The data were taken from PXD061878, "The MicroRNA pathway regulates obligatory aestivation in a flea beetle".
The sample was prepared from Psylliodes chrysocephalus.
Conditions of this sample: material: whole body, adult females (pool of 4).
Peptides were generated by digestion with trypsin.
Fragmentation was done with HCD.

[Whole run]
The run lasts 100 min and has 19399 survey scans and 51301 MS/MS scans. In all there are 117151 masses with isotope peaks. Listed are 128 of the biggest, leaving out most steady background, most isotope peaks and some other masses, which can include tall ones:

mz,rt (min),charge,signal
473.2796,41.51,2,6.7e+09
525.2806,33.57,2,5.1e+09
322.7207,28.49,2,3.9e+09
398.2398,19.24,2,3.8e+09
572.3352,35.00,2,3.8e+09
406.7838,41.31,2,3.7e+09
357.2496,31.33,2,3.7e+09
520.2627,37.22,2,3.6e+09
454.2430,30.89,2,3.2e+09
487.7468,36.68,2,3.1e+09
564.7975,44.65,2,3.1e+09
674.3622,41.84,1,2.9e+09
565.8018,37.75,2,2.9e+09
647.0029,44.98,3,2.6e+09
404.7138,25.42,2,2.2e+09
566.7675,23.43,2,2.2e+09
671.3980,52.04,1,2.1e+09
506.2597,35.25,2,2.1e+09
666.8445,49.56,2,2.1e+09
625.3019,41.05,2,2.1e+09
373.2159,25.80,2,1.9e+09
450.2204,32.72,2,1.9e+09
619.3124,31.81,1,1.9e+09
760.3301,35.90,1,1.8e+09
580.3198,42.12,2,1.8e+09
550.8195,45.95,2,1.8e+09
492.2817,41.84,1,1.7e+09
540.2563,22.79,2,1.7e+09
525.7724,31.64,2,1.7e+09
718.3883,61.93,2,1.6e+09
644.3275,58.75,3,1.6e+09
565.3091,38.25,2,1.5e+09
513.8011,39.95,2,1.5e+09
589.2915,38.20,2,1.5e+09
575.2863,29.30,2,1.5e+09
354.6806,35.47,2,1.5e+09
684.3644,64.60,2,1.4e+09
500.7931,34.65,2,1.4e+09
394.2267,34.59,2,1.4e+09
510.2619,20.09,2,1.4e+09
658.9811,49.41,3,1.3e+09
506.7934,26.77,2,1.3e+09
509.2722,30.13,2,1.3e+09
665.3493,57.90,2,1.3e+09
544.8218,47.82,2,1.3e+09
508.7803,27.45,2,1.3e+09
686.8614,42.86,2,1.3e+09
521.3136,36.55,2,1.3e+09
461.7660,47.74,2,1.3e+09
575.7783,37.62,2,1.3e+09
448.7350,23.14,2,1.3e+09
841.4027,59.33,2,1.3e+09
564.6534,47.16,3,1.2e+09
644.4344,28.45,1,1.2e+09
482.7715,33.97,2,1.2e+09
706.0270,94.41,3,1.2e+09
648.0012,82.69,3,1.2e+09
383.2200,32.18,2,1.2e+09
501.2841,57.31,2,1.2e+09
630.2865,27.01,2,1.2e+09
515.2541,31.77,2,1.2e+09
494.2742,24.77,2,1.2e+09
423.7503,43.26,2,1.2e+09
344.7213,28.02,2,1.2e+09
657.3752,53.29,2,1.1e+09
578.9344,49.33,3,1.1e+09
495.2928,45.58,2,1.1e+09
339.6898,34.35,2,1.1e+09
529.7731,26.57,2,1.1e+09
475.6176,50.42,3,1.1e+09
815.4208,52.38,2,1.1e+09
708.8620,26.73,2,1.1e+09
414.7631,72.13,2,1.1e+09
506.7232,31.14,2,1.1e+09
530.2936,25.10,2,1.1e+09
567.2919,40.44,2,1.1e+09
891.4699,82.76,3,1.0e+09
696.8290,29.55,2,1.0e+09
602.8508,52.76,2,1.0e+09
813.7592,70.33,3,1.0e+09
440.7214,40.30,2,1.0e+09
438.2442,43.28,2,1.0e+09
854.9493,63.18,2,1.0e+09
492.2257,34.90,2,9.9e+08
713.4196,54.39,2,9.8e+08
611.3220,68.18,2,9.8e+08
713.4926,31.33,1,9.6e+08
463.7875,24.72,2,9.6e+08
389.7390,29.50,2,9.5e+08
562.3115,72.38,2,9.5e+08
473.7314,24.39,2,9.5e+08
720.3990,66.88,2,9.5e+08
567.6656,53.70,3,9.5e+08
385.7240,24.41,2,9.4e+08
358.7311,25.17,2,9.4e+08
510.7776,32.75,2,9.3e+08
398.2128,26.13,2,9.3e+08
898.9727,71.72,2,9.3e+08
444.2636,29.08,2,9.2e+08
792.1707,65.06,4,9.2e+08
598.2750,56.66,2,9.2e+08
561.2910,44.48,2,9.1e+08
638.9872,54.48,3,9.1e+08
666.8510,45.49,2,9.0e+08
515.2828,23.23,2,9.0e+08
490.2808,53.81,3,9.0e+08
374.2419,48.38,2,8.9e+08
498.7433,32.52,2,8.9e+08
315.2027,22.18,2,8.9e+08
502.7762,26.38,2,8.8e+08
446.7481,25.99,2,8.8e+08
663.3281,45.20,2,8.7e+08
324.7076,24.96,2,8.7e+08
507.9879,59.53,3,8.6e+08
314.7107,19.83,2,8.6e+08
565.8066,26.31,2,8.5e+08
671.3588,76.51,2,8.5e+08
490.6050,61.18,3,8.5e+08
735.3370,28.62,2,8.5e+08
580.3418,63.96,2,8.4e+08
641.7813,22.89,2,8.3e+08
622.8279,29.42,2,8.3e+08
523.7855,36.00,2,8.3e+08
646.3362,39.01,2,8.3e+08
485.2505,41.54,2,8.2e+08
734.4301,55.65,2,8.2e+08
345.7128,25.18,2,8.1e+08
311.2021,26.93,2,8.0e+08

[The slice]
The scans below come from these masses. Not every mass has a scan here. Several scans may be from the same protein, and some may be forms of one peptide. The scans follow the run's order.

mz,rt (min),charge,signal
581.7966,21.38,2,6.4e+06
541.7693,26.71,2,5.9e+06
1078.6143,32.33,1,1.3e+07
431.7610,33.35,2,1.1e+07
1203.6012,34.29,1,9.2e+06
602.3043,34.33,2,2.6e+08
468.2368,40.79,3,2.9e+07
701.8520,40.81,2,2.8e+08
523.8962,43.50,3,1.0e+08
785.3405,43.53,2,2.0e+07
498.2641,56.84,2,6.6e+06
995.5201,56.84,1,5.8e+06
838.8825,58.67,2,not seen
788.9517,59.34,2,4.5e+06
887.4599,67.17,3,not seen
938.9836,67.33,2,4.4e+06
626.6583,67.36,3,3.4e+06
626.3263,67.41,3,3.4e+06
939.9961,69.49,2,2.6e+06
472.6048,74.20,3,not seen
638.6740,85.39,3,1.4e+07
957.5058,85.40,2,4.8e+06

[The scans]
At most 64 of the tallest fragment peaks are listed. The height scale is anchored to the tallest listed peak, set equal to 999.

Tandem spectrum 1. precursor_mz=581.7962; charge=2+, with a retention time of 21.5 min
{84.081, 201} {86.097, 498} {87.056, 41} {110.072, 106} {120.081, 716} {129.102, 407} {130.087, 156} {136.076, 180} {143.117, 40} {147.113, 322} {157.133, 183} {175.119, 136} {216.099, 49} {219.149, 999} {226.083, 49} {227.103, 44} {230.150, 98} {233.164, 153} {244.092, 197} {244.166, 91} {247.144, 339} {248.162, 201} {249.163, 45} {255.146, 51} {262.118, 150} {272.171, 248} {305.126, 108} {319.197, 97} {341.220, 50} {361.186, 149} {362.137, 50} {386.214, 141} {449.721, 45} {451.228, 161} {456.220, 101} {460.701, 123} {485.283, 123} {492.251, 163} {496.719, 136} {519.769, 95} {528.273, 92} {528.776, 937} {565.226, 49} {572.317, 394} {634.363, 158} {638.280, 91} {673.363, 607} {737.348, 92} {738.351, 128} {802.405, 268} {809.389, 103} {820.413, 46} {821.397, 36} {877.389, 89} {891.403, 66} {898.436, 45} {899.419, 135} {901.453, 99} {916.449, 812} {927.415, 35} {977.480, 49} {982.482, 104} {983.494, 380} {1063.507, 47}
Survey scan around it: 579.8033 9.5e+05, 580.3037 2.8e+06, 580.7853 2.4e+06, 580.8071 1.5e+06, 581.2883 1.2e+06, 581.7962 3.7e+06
What each peak is: 87.056 (imm(N)), 120.081 (imm(F)), 175.119 (y1), 216.099 (int NE-CO), 219.149 (a2), 226.083 (int NE-H2O), 244.092 (int NE), 247.144 (b2), 255.146 (y2-NH3), 262.118 (int FN), 272.171 (y2), 361.186 (b3), 386.214 (y3), 449.721 (y8-H2O²⁺), 485.283 (y4), 572.317 (y5), 673.363 (y6), 802.405 (y7), 898.436 (y8-H2O), 899.419 (y8-NH3), 916.449 (y8), 1063.507 (y9)
Putative peptide: VFNETSVNPR 99%

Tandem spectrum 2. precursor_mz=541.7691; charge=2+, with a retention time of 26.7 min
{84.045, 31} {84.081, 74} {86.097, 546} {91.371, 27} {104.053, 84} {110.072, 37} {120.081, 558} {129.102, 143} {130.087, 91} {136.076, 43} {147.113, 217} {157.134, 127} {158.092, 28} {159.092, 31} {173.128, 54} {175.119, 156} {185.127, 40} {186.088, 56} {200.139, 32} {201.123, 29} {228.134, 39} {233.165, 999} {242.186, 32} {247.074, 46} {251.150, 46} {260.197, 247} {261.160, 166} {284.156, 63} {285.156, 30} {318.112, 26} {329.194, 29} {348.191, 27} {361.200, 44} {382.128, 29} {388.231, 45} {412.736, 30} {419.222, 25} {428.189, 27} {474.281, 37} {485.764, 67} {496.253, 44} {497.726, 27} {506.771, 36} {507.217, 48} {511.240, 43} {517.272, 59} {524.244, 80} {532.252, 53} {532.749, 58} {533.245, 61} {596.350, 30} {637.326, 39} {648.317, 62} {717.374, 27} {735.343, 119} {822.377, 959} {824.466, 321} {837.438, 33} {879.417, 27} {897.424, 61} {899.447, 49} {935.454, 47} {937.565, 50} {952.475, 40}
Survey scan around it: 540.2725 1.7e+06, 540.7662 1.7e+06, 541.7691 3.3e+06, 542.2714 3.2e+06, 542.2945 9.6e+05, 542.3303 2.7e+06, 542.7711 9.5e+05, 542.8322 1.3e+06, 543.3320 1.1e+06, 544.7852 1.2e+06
What each peak is: 84.045 (imm(E-H2O)), 86.097 (imm(L/I)), 104.053 (imm(M)), 120.081 (imm(F)), 158.092 (y1-NH3), 173.128 (int IS-CO), 175.119 (y1), 201.123 (int IS), 233.165 (a2), 261.160 (b2), 348.191 (b3), 388.231 (y3), 517.272 (y4), 648.317 (y5), 735.343 (y6), 822.377 (y7), 935.454 (y8)
Putative peptide: FISSMENVR 99%

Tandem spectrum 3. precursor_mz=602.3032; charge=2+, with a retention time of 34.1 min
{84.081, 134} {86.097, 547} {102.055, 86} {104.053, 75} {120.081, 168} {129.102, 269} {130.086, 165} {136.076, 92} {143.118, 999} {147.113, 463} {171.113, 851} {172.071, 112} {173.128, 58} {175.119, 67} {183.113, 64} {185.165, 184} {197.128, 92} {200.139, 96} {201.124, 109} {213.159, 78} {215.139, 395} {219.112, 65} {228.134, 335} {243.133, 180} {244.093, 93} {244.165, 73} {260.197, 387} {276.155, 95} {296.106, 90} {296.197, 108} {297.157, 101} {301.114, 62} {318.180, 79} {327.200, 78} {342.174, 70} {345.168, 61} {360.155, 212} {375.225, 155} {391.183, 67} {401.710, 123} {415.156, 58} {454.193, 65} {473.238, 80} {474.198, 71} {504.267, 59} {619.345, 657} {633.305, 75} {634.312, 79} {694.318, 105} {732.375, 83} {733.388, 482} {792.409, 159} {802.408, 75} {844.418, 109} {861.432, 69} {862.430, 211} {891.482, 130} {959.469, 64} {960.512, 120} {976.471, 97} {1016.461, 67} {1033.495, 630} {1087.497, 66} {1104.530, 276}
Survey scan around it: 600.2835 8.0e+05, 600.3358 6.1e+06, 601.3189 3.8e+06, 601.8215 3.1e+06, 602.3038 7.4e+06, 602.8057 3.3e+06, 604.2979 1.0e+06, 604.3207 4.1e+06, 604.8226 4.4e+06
What each peak is: 84.081 (imm(K-NH3)), 86.097 (imm(L/I)), 102.055 (imm(E)), 120.081 (imm(F)), 129.102 (y1-H2O), 130.086 (y1-NH3), 143.118 (a2), 147.113 (y1), 171.113 (b2), 172.071 (int GN), 200.139 (a3), 228.134 (b3), 244.093 (int NE), 260.197 (y2), 301.114 (int GNE), 342.174 (b4), 360.155 (int PFD), 375.225 (y3), 415.156 (int GNEN), 454.193 (b5-NH3), 473.238 (int PFDI), 474.198 (int NPFD), 619.345 (y5), 733.388 (y6), 844.418 (y7-H2O), 862.430 (y7), 976.471 (y8), 1016.461 (y9-NH3), 1033.495 (y9), 1087.497 (y10-NH3), 1104.530 (y10)
Putative peptide: VAGNENPFDIK 99%

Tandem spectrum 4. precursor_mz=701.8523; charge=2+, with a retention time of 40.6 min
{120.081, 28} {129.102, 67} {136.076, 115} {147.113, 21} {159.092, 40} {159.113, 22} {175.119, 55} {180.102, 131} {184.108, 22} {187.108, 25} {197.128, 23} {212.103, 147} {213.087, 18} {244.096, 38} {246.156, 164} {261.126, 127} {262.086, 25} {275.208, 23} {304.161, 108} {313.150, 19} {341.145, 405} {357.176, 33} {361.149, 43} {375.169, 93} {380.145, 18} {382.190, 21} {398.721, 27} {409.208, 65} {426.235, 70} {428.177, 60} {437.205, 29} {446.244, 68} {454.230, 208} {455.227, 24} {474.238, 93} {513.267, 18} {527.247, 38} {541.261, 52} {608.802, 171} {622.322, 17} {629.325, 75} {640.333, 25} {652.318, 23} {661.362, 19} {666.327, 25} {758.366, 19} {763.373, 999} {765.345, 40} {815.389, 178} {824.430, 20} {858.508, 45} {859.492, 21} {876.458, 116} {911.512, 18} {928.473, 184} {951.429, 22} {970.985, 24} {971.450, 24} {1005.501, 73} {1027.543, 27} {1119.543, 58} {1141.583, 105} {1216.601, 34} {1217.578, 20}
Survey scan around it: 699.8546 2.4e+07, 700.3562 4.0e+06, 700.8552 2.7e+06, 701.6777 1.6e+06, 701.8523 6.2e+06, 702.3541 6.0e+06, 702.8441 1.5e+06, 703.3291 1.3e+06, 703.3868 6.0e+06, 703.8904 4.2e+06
What each peak is: 120.081 (imm(F)), 159.113 (a2), 175.119 (y1), 187.108 (b2), 246.156 (y2), 341.145 (int PNE), 357.176 (int NEI), 382.190 (y7²⁺), 428.177 (int SPNE), 454.230 (int PNEI), 527.247 (b5), 608.802 (y11²⁺), 622.322 (b6-H2O), 640.333 (b6), 652.318 (y12²⁺), 666.327 (y6), 763.373 (y7), 876.458 (y8), 1005.501 (y9), 1119.543 (y10), 1216.601 (y11)
Putative peptide: VSPNEIPSAFDAR 99%

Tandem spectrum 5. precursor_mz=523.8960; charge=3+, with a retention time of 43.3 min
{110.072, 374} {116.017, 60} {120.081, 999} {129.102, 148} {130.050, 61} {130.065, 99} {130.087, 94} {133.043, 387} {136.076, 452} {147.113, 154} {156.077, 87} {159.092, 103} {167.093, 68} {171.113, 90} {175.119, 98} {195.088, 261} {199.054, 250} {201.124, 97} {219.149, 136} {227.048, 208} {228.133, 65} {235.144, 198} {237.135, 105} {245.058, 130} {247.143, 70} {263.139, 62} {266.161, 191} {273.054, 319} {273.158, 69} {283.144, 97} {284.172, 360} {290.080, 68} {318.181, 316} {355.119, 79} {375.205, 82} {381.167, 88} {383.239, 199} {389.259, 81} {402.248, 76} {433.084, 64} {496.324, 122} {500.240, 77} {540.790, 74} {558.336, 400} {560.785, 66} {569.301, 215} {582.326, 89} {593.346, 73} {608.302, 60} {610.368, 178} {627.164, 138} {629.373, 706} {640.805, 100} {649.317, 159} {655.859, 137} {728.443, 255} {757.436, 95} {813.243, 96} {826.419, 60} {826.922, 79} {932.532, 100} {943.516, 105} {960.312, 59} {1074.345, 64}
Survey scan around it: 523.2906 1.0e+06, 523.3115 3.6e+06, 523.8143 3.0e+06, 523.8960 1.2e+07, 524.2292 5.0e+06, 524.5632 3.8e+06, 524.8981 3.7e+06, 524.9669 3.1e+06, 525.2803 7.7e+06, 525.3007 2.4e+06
What each peak is: 110.072 (imm(H)), 116.017 (a1), 120.081 (imm(F)), 129.102 (y1-H2O), 130.087 (y1-NH3), 133.043 (imm(C(cam))), 147.113 (y1), 159.092 (imm(W)), 167.093 (int GH-CO), 195.088 (int GH), 228.133 (int NL), 237.135 (int VH), 245.058 (a2), 266.161 (y2-H2O), 273.054 (b2), 284.172 (y2), 290.080 (int EC(+57.02)), 355.119 (int C(+57.02)GH), 375.205 (int FNL), 381.167 (int GHW), 383.239 (y3), 433.084 (b3), 496.324 (y4), 540.790 (y8²⁺), 560.785 (y9-NH3²⁺), 569.301 (y9²⁺), 593.346 (y5-NH3), 610.368 (y5), 627.164 (b5), 640.805 (y10-NH3²⁺), 649.317 (y10²⁺), 757.436 (y6), 813.243 (b6), 943.516 (y7), 960.312 (b7)
Putative peptide: C(+39.99)EC(+57.02)GHWFNLVHK 75%; else anything else 25%

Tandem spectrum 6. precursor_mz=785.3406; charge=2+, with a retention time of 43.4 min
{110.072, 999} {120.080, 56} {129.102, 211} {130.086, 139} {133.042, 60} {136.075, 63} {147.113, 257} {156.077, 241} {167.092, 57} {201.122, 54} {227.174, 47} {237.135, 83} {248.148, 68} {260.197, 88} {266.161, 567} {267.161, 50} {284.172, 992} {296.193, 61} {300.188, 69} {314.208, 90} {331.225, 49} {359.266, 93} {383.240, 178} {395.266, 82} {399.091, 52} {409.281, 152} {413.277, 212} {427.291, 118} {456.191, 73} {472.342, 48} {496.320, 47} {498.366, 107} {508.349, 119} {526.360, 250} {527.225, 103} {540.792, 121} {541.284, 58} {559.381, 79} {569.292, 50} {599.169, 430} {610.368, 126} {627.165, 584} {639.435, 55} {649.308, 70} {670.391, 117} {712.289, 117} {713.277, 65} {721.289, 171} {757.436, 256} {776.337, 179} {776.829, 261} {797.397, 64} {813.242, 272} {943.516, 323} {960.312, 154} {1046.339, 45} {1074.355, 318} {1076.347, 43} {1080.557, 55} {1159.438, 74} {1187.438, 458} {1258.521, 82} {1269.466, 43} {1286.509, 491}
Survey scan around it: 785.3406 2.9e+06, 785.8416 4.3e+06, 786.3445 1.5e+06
What each peak is: 110.072 (imm(H)), 120.080 (imm(F)), 129.102 (y1-H2O), 130.086 (y1-NH3), 133.042 (imm(C(cam))), 147.113 (y1), 237.135 (int VH), 266.161 (y2-H2O), 284.172 (y2), 383.240 (y3), 496.320 (y4), 540.792 (y8²⁺), 599.169 (a5), 610.368 (y5), 627.165 (b5), 712.289 (b11²⁺), 757.436 (y6), 776.337 (prec-H2O²⁺), 776.829 (prec-NH3²⁺), 813.242 (b6), 943.516 (y7), 960.312 (b7), 1074.355 (b8), 1159.438 (a9), 1187.438 (b9), 1258.521 (a10), 1286.509 (b10)
Putative peptide: C(+39.99)EC(+57.02)GHWFNLVHK 75%; else anything else 25%

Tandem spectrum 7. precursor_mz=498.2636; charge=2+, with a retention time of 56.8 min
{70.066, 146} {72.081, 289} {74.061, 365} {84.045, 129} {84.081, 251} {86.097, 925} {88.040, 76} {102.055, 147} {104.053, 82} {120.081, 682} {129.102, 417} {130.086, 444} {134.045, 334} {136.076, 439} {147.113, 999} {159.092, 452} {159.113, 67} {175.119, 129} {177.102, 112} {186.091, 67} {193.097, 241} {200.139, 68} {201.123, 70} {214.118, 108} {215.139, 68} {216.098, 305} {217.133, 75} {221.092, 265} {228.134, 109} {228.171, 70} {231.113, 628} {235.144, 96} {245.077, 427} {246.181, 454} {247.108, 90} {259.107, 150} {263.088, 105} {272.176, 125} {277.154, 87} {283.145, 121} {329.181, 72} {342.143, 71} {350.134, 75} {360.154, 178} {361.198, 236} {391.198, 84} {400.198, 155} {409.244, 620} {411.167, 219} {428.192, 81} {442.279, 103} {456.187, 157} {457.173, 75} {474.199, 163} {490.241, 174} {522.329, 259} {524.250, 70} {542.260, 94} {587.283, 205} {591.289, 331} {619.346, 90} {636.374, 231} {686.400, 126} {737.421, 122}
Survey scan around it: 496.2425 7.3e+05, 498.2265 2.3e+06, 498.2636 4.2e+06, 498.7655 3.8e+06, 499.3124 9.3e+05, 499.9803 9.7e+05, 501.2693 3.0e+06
What each peak is: 72.081 (imm(V)), 74.061 (imm(T)), 84.045 (a1), 84.081 (imm(K-NH3)), 86.097 (imm(L/I)), 120.081 (imm(F)), 129.102 (y1-H2O), 130.086 (y1-NH3), 136.076 (imm(Y)), 147.113 (y1), 200.139 (int NI-CO), 216.098 (int TN), 228.134 (int NI), 228.171 (y2-H2O), 231.113 (a2), 246.181 (y2), 259.107 (b2), 277.154 (int IY), 329.181 (int TNI), 342.143 (b3-H2O), 360.154 (b3), 391.198 (int NIY), 409.244 (y3), 456.187 (b4-H2O), 457.173 (b4-NH3), 474.199 (b4), 522.329 (y4), 587.283 (b5), 619.346 (y5-NH3), 636.374 (y5), 737.421 (y6)
Putative peptide: (-17.03)-QFTNIYVK 99%

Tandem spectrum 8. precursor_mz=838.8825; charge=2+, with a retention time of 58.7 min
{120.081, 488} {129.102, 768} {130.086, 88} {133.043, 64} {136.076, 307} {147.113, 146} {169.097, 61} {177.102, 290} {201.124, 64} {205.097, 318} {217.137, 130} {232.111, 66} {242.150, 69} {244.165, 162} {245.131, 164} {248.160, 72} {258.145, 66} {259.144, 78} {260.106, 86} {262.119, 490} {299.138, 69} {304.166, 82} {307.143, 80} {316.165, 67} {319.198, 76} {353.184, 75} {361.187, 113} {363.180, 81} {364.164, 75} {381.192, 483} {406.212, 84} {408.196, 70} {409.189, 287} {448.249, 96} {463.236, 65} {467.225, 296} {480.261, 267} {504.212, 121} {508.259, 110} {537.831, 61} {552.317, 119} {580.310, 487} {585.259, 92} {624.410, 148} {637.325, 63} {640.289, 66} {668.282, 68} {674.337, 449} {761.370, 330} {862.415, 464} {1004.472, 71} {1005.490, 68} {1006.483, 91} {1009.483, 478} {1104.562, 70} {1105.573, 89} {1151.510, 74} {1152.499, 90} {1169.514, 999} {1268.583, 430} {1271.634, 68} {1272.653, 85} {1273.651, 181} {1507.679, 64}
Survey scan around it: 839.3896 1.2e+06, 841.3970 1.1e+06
What each peak is: 120.081 (imm(F)), 129.102 (y1-H2O), 130.086 (y1-NH3), 133.043 (imm(C(cam))), 147.113 (y1), 177.102 (a2), 205.097 (b2), 232.111 (int VC(+57.02)-CO), 248.160 (y2), 260.106 (int VC(+57.02)), 262.119 (b3), 304.166 (int GFV), 319.198 (y3), 381.192 (y7²⁺), 409.189 (b4), 480.261 (a5), 508.259 (b5), 585.259 (y10²⁺), 640.289 (a6), 668.282 (b6), 674.337 (y6), 761.370 (y7), 862.415 (y8), 1009.483 (y9), 1151.510 (y10-H2O), 1152.499 (y10-NH3), 1169.514 (y10), 1268.583 (y11)
Putative peptide: GFGFVC(+57.02)FTSPEEATK 99%

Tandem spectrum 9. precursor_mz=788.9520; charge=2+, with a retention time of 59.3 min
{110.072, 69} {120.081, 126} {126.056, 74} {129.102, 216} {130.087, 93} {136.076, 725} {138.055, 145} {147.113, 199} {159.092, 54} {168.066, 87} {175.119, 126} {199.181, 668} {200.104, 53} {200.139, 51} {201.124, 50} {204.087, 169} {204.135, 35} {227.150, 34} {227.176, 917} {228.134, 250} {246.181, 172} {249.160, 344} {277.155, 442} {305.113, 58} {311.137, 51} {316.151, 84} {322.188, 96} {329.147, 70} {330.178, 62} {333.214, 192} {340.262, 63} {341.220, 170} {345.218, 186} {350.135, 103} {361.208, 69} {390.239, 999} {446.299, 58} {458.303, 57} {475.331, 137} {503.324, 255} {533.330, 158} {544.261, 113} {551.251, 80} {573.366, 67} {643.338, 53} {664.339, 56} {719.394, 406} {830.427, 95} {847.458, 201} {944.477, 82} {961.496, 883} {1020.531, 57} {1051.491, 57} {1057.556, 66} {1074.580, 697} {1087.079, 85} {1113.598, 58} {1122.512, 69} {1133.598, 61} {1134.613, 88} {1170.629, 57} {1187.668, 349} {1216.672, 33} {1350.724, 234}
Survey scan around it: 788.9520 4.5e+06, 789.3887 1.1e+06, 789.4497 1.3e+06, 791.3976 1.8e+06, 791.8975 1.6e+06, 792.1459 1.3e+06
What each peak is: 129.102 (y1-H2O), 130.087 (y1-NH3), 136.076 (imm(Y)), 147.113 (y1), 199.181 (a2), 200.139 (int LN-CO), 201.124 (int SL), 227.176 (b2), 228.134 (int LN), 246.181 (y2), 249.160 (int LY-CO), 277.155 (int LY), 333.214 (y3), 341.220 (int LLN), 390.239 (b3), 446.299 (y4), 475.331 (a4), 503.324 (b4), 533.330 (y5), 719.394 (y7), 830.427 (y8-NH3), 847.458 (y8), 944.477 (y9-NH3), 961.496 (y9), 1057.556 (y10-NH3), 1074.580 (y10), 1113.598 (b10-H2O), 1170.629 (y11-NH3), 1187.668 (y11), 1350.724 (y12)
Putative peptide: LLYLLNQGESLSVK 99%

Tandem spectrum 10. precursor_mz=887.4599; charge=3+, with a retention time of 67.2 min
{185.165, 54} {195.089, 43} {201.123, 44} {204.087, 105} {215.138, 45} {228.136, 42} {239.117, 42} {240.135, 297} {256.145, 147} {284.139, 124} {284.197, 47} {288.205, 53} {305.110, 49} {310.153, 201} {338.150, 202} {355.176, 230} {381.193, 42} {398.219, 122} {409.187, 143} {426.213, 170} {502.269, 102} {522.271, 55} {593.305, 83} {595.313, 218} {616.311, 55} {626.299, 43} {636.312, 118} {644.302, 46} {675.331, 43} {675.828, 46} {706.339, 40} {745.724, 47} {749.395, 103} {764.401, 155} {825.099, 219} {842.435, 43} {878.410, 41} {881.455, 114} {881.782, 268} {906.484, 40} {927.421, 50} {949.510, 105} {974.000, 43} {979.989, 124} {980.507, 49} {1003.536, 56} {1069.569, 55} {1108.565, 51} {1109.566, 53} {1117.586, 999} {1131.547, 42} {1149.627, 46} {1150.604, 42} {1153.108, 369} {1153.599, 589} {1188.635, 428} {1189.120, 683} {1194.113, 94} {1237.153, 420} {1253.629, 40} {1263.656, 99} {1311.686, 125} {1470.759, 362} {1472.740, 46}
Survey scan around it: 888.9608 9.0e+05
What each peak is: 201.123 (int SL), 228.136 (int LN), 240.135 (int PAA), 256.145 (a2), 284.139 (b2), 355.176 (b3), 398.219 (a4), 426.213 (b4), 522.271 (y4), 595.313 (b11²⁺), 636.312 (y5), 749.395 (y6), 825.099 (y23³⁺), 881.455 (prec-NH3³⁺), 881.782 (prec-NH3³⁺ iso1), 949.510 (y8), 1003.536 (b19-H2O²⁺), 1069.569 (b20²⁺), 1108.565 (y20-H2O²⁺), 1117.586 (y20²⁺), 1149.627 (y10), 1153.108 (y21²⁺), 1153.599 (y21²⁺ iso1), 1188.635 (y22²⁺), 1237.153 (y23²⁺), 1470.759 (y13)
Putative peptide: WPAAPNAIRPN(+0.98)GTYSLSLLNSPYR at M+1 85%; else WPAAPN(+0.98)AIRPNGTYSLSLLNSPYR at M+1 5%

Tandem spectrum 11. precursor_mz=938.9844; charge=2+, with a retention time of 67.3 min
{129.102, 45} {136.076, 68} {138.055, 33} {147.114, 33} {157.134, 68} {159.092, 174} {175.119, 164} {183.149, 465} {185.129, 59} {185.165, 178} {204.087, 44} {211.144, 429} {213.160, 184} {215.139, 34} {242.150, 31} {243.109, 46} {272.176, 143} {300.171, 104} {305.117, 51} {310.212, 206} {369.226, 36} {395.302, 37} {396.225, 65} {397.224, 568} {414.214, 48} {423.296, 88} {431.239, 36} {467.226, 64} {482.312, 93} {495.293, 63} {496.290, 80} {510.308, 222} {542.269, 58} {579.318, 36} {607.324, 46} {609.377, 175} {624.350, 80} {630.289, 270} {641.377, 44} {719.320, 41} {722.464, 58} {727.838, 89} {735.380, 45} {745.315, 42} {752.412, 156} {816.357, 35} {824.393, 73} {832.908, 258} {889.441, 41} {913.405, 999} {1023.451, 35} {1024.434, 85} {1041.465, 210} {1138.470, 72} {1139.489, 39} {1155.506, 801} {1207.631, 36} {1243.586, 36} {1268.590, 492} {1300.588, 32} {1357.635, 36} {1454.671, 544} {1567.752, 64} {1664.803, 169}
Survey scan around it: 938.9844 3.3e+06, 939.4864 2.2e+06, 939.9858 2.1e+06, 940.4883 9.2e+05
What each peak is: 136.076 (imm(Y)), 159.092 (imm(W)), 175.119 (y1), 183.149 (int LP-CO), 185.165 (a2), 211.144 (int LP), 213.160 (b2), 243.109 (int NQ), 272.176 (int IW-CO), 300.171 (int IW), 310.212 (b3), 395.302 (a4), 397.224 (int PIW), 414.214 (int WIN), 423.296 (b4), 467.226 (y3), 510.308 (int LPIW), 542.269 (int WINQ), 609.377 (b5), 624.350 (int PIWIN), 630.289 (y4), 719.320 (y11-NH3²⁺), 722.464 (b6), 727.838 (y11²⁺), 745.315 (y5), 752.412 (int PIWINQ), 816.357 (y6), 824.393 (y13-NH3²⁺), 832.908 (y13²⁺), 889.441 (y14²⁺), 913.405 (y7), 1023.451 (y8-H2O), 1024.434 (y8-NH3), 1041.465 (y8), 1155.506 (y9), 1268.590 (y10), 1454.671 (y11), 1567.752 (y12), 1664.803 (y13)
Putative peptide: VLPIWINQPADYYER 99%

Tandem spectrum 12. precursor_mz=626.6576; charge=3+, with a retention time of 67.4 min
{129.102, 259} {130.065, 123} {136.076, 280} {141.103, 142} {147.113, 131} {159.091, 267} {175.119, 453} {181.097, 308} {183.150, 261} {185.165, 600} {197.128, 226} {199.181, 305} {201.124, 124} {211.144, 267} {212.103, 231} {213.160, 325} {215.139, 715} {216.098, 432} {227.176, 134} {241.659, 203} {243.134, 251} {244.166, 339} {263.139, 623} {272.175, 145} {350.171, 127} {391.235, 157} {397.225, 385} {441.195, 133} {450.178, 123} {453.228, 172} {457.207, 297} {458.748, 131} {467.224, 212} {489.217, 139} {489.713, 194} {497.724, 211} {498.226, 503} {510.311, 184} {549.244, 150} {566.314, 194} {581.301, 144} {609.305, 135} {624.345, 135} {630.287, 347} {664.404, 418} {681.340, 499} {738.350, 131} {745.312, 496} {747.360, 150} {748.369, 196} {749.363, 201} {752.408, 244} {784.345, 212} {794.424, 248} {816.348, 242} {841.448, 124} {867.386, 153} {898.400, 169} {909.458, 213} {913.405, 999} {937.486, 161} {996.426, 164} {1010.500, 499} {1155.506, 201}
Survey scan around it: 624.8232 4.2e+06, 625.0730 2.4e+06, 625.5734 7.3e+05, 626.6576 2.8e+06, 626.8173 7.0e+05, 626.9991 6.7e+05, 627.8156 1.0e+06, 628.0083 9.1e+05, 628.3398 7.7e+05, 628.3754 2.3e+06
What each peak is: 136.076 (imm(Y)), 159.091 (imm(W)), 175.119 (y1), 185.165 (a2), 213.160 (b2), 397.225 (int PIW), 457.207 (y7²⁺), 467.224 (y3), 510.311 (int LPIW), 630.287 (y4), 745.312 (y5), 752.408 (int PIWINQ), 816.348 (y6), 913.405 (y7), 1155.506 (y9)
Putative peptide: VLPIWINQPADYYER at M+1 99%

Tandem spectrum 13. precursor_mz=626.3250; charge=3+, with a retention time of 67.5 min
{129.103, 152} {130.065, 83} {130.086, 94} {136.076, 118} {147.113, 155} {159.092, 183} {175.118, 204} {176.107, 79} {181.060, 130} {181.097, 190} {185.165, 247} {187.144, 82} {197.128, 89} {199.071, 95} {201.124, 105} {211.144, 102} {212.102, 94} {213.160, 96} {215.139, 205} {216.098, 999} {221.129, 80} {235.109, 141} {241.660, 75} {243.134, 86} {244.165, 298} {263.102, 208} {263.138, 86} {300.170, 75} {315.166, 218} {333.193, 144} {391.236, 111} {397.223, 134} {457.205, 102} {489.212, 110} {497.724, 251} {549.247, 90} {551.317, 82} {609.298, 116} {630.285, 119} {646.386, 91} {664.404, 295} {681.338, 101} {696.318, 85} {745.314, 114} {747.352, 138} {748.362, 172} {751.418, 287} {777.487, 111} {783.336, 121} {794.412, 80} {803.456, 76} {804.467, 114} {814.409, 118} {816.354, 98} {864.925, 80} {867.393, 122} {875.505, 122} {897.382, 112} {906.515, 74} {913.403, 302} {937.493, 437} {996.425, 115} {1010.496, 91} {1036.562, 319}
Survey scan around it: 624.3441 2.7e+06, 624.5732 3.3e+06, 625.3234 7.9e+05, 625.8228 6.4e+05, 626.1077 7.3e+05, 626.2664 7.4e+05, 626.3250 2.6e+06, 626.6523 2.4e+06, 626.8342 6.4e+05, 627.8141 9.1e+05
Same neutral mass as scan 11, in a different charge state and at about the same time. Shared peaks include that scan's b2, y1, y4, y5, y6 and y7.
What each peak is: 136.076 (imm(Y)), 159.092 (imm(W)), 175.118 (y1), 185.165 (a2), 213.160 (b2), 457.205 (y7²⁺), 630.285 (y4), 745.314 (y5), 816.354 (y6), 913.403 (y7)
Putative peptide: VLPIWINQPADYYER 90%

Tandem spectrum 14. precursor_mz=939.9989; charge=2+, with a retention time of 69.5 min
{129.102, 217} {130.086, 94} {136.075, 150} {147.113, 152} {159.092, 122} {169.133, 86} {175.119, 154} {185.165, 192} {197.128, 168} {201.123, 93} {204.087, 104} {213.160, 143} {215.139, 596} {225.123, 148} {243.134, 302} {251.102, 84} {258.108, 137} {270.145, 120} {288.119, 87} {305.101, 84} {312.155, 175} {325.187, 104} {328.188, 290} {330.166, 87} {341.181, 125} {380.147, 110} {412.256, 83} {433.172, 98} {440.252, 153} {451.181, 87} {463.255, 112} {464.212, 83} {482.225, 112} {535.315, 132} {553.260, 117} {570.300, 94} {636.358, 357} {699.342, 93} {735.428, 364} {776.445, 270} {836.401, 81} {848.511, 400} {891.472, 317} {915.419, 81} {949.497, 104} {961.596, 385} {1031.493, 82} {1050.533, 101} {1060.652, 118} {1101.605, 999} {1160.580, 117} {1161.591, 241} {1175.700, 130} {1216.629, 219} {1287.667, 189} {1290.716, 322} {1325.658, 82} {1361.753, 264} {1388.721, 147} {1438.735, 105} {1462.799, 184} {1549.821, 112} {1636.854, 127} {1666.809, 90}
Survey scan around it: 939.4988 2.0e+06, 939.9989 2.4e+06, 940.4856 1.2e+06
What each peak is: 129.102 (y1-H2O), 130.086 (y1-NH3), 147.113 (y1), 185.165 (int VI-CO), 201.123 (int LS), 213.160 (int VI), 215.139 (a2), 225.123 (b2-H2O), 243.134 (b2), 288.119 (int TAD), 312.155 (b3-H2O), 328.188 (int DVI), 330.166 (b3), 535.315 (y5), 636.358 (y6), 735.428 (y7), 848.511 (y8), 961.596 (y9), 1031.493 (b10), 1060.652 (y10), 1175.700 (y11), 1290.716 (y12), 1361.753 (y13), 1462.799 (y14), 1549.821 (y15), 1636.854 (y16)
Putative peptide: ELSSTADDVIIVTSSLTK 99%

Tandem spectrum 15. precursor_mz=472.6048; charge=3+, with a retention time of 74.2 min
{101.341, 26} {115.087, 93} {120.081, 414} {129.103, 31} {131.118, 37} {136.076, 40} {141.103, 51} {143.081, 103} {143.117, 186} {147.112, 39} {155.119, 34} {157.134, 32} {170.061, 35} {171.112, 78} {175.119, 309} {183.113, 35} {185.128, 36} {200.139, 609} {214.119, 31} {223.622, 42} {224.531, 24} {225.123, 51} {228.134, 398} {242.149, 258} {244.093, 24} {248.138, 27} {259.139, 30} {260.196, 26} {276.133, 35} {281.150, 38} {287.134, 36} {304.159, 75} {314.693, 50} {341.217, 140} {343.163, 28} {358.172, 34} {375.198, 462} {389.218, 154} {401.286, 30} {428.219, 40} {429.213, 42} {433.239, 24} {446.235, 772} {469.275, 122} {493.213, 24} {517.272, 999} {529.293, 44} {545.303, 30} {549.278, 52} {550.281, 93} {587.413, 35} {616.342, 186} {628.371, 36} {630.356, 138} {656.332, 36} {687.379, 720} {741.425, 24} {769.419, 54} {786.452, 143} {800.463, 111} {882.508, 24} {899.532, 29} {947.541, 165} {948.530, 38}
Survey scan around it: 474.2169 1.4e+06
What each peak is: 115.087 (int AA-CO), 120.081 (imm(F)), 143.081 (int AA), 143.117 (int LG-CO), 157.134 (int LA-CO), 171.112 (int LG), 175.119 (y1), 185.128 (int LA), 200.139 (a2), 214.119 (int AAA), 223.622 (y4²⁺), 228.134 (b2), 242.149 (int IQ), 248.138 (int QF-CO), 259.139 (y5²⁺), 276.133 (int QF), 287.134 (y2-NH3), 304.159 (y2), 341.217 (b3), 343.163 (int AAAE), 358.172 (y3-NH3), 375.198 (y3), 389.218 (int IQF), 428.219 (y4-H2O), 429.213 (y4-NH3), 446.235 (y4), 469.275 (b4), 517.272 (y5), 529.293 (y10-H2O²⁺), 616.342 (b5), 630.356 (y6), 687.379 (y7), 769.419 (b7-NH3), 786.452 (b7), 800.463 (y8), 882.508 (b8-NH3), 899.532 (b8), 947.541 (y9)
Putative peptide: NIIQFLGLAAAER 99%

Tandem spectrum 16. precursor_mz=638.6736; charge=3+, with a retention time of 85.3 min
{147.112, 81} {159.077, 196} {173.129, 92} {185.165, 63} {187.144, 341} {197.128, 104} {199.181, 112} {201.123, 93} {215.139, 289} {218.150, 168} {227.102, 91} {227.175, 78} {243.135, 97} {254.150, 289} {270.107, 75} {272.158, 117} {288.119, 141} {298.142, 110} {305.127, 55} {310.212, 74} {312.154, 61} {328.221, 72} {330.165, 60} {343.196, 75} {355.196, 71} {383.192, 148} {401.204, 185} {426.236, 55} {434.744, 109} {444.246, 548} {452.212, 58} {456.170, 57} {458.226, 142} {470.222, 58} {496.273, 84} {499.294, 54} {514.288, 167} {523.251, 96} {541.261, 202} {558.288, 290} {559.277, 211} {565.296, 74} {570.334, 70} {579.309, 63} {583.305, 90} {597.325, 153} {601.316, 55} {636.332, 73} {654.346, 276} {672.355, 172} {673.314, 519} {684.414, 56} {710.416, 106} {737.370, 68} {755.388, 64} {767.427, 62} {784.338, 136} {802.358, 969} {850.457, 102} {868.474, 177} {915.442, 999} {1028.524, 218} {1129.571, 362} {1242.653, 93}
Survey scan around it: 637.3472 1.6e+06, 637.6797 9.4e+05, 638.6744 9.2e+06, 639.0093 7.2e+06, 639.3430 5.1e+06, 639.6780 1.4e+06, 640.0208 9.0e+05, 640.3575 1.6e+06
What each peak is: 147.112 (y1), 159.077 (b2), 187.144 (int TI-CO), 197.128 (int TI-H2O), 199.181 (int II-CO), 201.123 (y2-NH3), 215.139 (int TI), 218.150 (y2), 227.102 (int PE), 227.175 (int II), 243.135 (int IE), 254.150 (b3-H2O), 270.107 (int ADT-H2O), 272.158 (b3), 288.119 (int ADT), 298.142 (int PEA), 310.212 (int TII-H2O), 328.221 (int TII), 330.165 (y3-NH3), 343.196 (b4), 401.204 (int IADT), 426.236 (y4-H2O), 444.246 (y4), 456.170 (int EDNP), 458.226 (b5), 541.261 (b6-H2O), 558.288 (y5), 559.277 (b6), 565.296 (y10²⁺), 654.346 (b7-H2O), 672.355 (b7), 673.314 (y6), 767.427 (b8-H2O), 784.338 (y7-H2O), 802.358 (y7), 868.474 (b9-H2O), 915.442 (y8), 1028.524 (y9), 1129.571 (y10), 1242.653 (y11)
Putative peptide: ASIADTIITIIEDNPEAK 99%

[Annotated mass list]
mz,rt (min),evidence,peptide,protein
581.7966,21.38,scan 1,VFNETSVNPR,Coatomer subunit gamma (A0A9P0DBH8)
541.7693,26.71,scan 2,FISSMENVR,folate gamma-glutamyl hydrolase (A0A9P0GIZ0)
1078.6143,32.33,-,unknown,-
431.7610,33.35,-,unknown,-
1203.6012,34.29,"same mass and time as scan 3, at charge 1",VAGNENPFDIK,Uncharacterized protein (A0A9P0CYT5)
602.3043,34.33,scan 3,VAGNENPFDIK,Uncharacterized protein (A0A9P0CYT5)
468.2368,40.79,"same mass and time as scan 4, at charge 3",VSPNEIPSAFDAR,Uncharacterized protein (A0A9P0CYT5)
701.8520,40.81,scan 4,VSPNEIPSAFDAR,Uncharacterized protein (A0A9P0CYT5)
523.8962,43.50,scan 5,C(+39.99)EC(+57.02)GHWFNLVHK (uncertain),"Uncharacterized protein (A0A9P0CYT5), if the peptide is right"
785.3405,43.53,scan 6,C(+39.99)EC(+57.02)GHWFNLVHK (uncertain),"Uncharacterized protein (A0A9P0CYT5), if the peptide is right"
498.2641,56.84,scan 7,(-17.03)-QFTNIYVK,Polyadenylate-binding protein (A0A9P0GGU6)
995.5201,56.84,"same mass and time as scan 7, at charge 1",(-17.03)-QFTNIYVK,Polyadenylate-binding protein (A0A9P0GGU6)
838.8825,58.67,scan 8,GFGFVC(+57.02)FTSPEEATK,Polyadenylate-binding protein (A0A9P0GGU6)
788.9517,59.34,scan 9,LLYLLNQGESLSVK,Coatomer subunit gamma (A0A9P0DBH8)
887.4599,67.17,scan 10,WPAAPNAIRPN(+0.98)GTYSLSLLNSPYR at M+1,Polyadenylate-binding protein (A0A9P0GGU6)
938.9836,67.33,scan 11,VLPIWINQPADYYER,folate gamma-glutamyl hydrolase (A0A9P0GIZ0)
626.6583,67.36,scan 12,VLPIWINQPADYYER at M+1,folate gamma-glutamyl hydrolase (A0A9P0GIZ0)
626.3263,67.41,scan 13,VLPIWINQPADYYER,folate gamma-glutamyl hydrolase (A0A9P0GIZ0)
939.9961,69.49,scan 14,ELSSTADDVIIVTSSLTK,Coatomer subunit gamma (A0A9P0DBH8)
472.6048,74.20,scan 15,NIIQFLGLAAAER,Coatomer subunit gamma (A0A9P0DBH8)
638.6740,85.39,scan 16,ASIADTIITIIEDNPEAK,Coatomer subunit gamma (A0A9P0DBH8)
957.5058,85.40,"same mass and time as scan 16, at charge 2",ASIADTIITIIEDNPEAK,Coatomer subunit gamma (A0A9P0DBH8)

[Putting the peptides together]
- Scans 1, 9, 14, 15 and 16: 5 peptides of Coatomer subunit gamma (PSYICH_LOCUS15667, A0A9P0DBH8). These scans cover residues 33-42, 51-64, 94-111, 415-432 and 808-820 of its 879 residues.
- Scans 2, 11, 12 and 13: 2 peptides of folate gamma-glutamyl hydrolase (PSYICH_LOCUS14990, A0A9P0GIZ0). These scans cover residues 53-67 and 210-218 of its 312 residues.
- Scans 3 and 4: 2 peptides of Uncharacterized protein (PSYICH_LOCUS10974, A0A9P0CYT5). These scans cover residues 49-59 and 69-81 of its 121 residues. Scans 5 and 6 may belong here too.
- Scans 7, 8 and 10: 3 peptides of Polyadenylate-binding protein (PSYICH_LOCUS9933, A0A9P0GGU6). These scans cover residues 191-198, 336-350 and 433-456 of its 595 residues.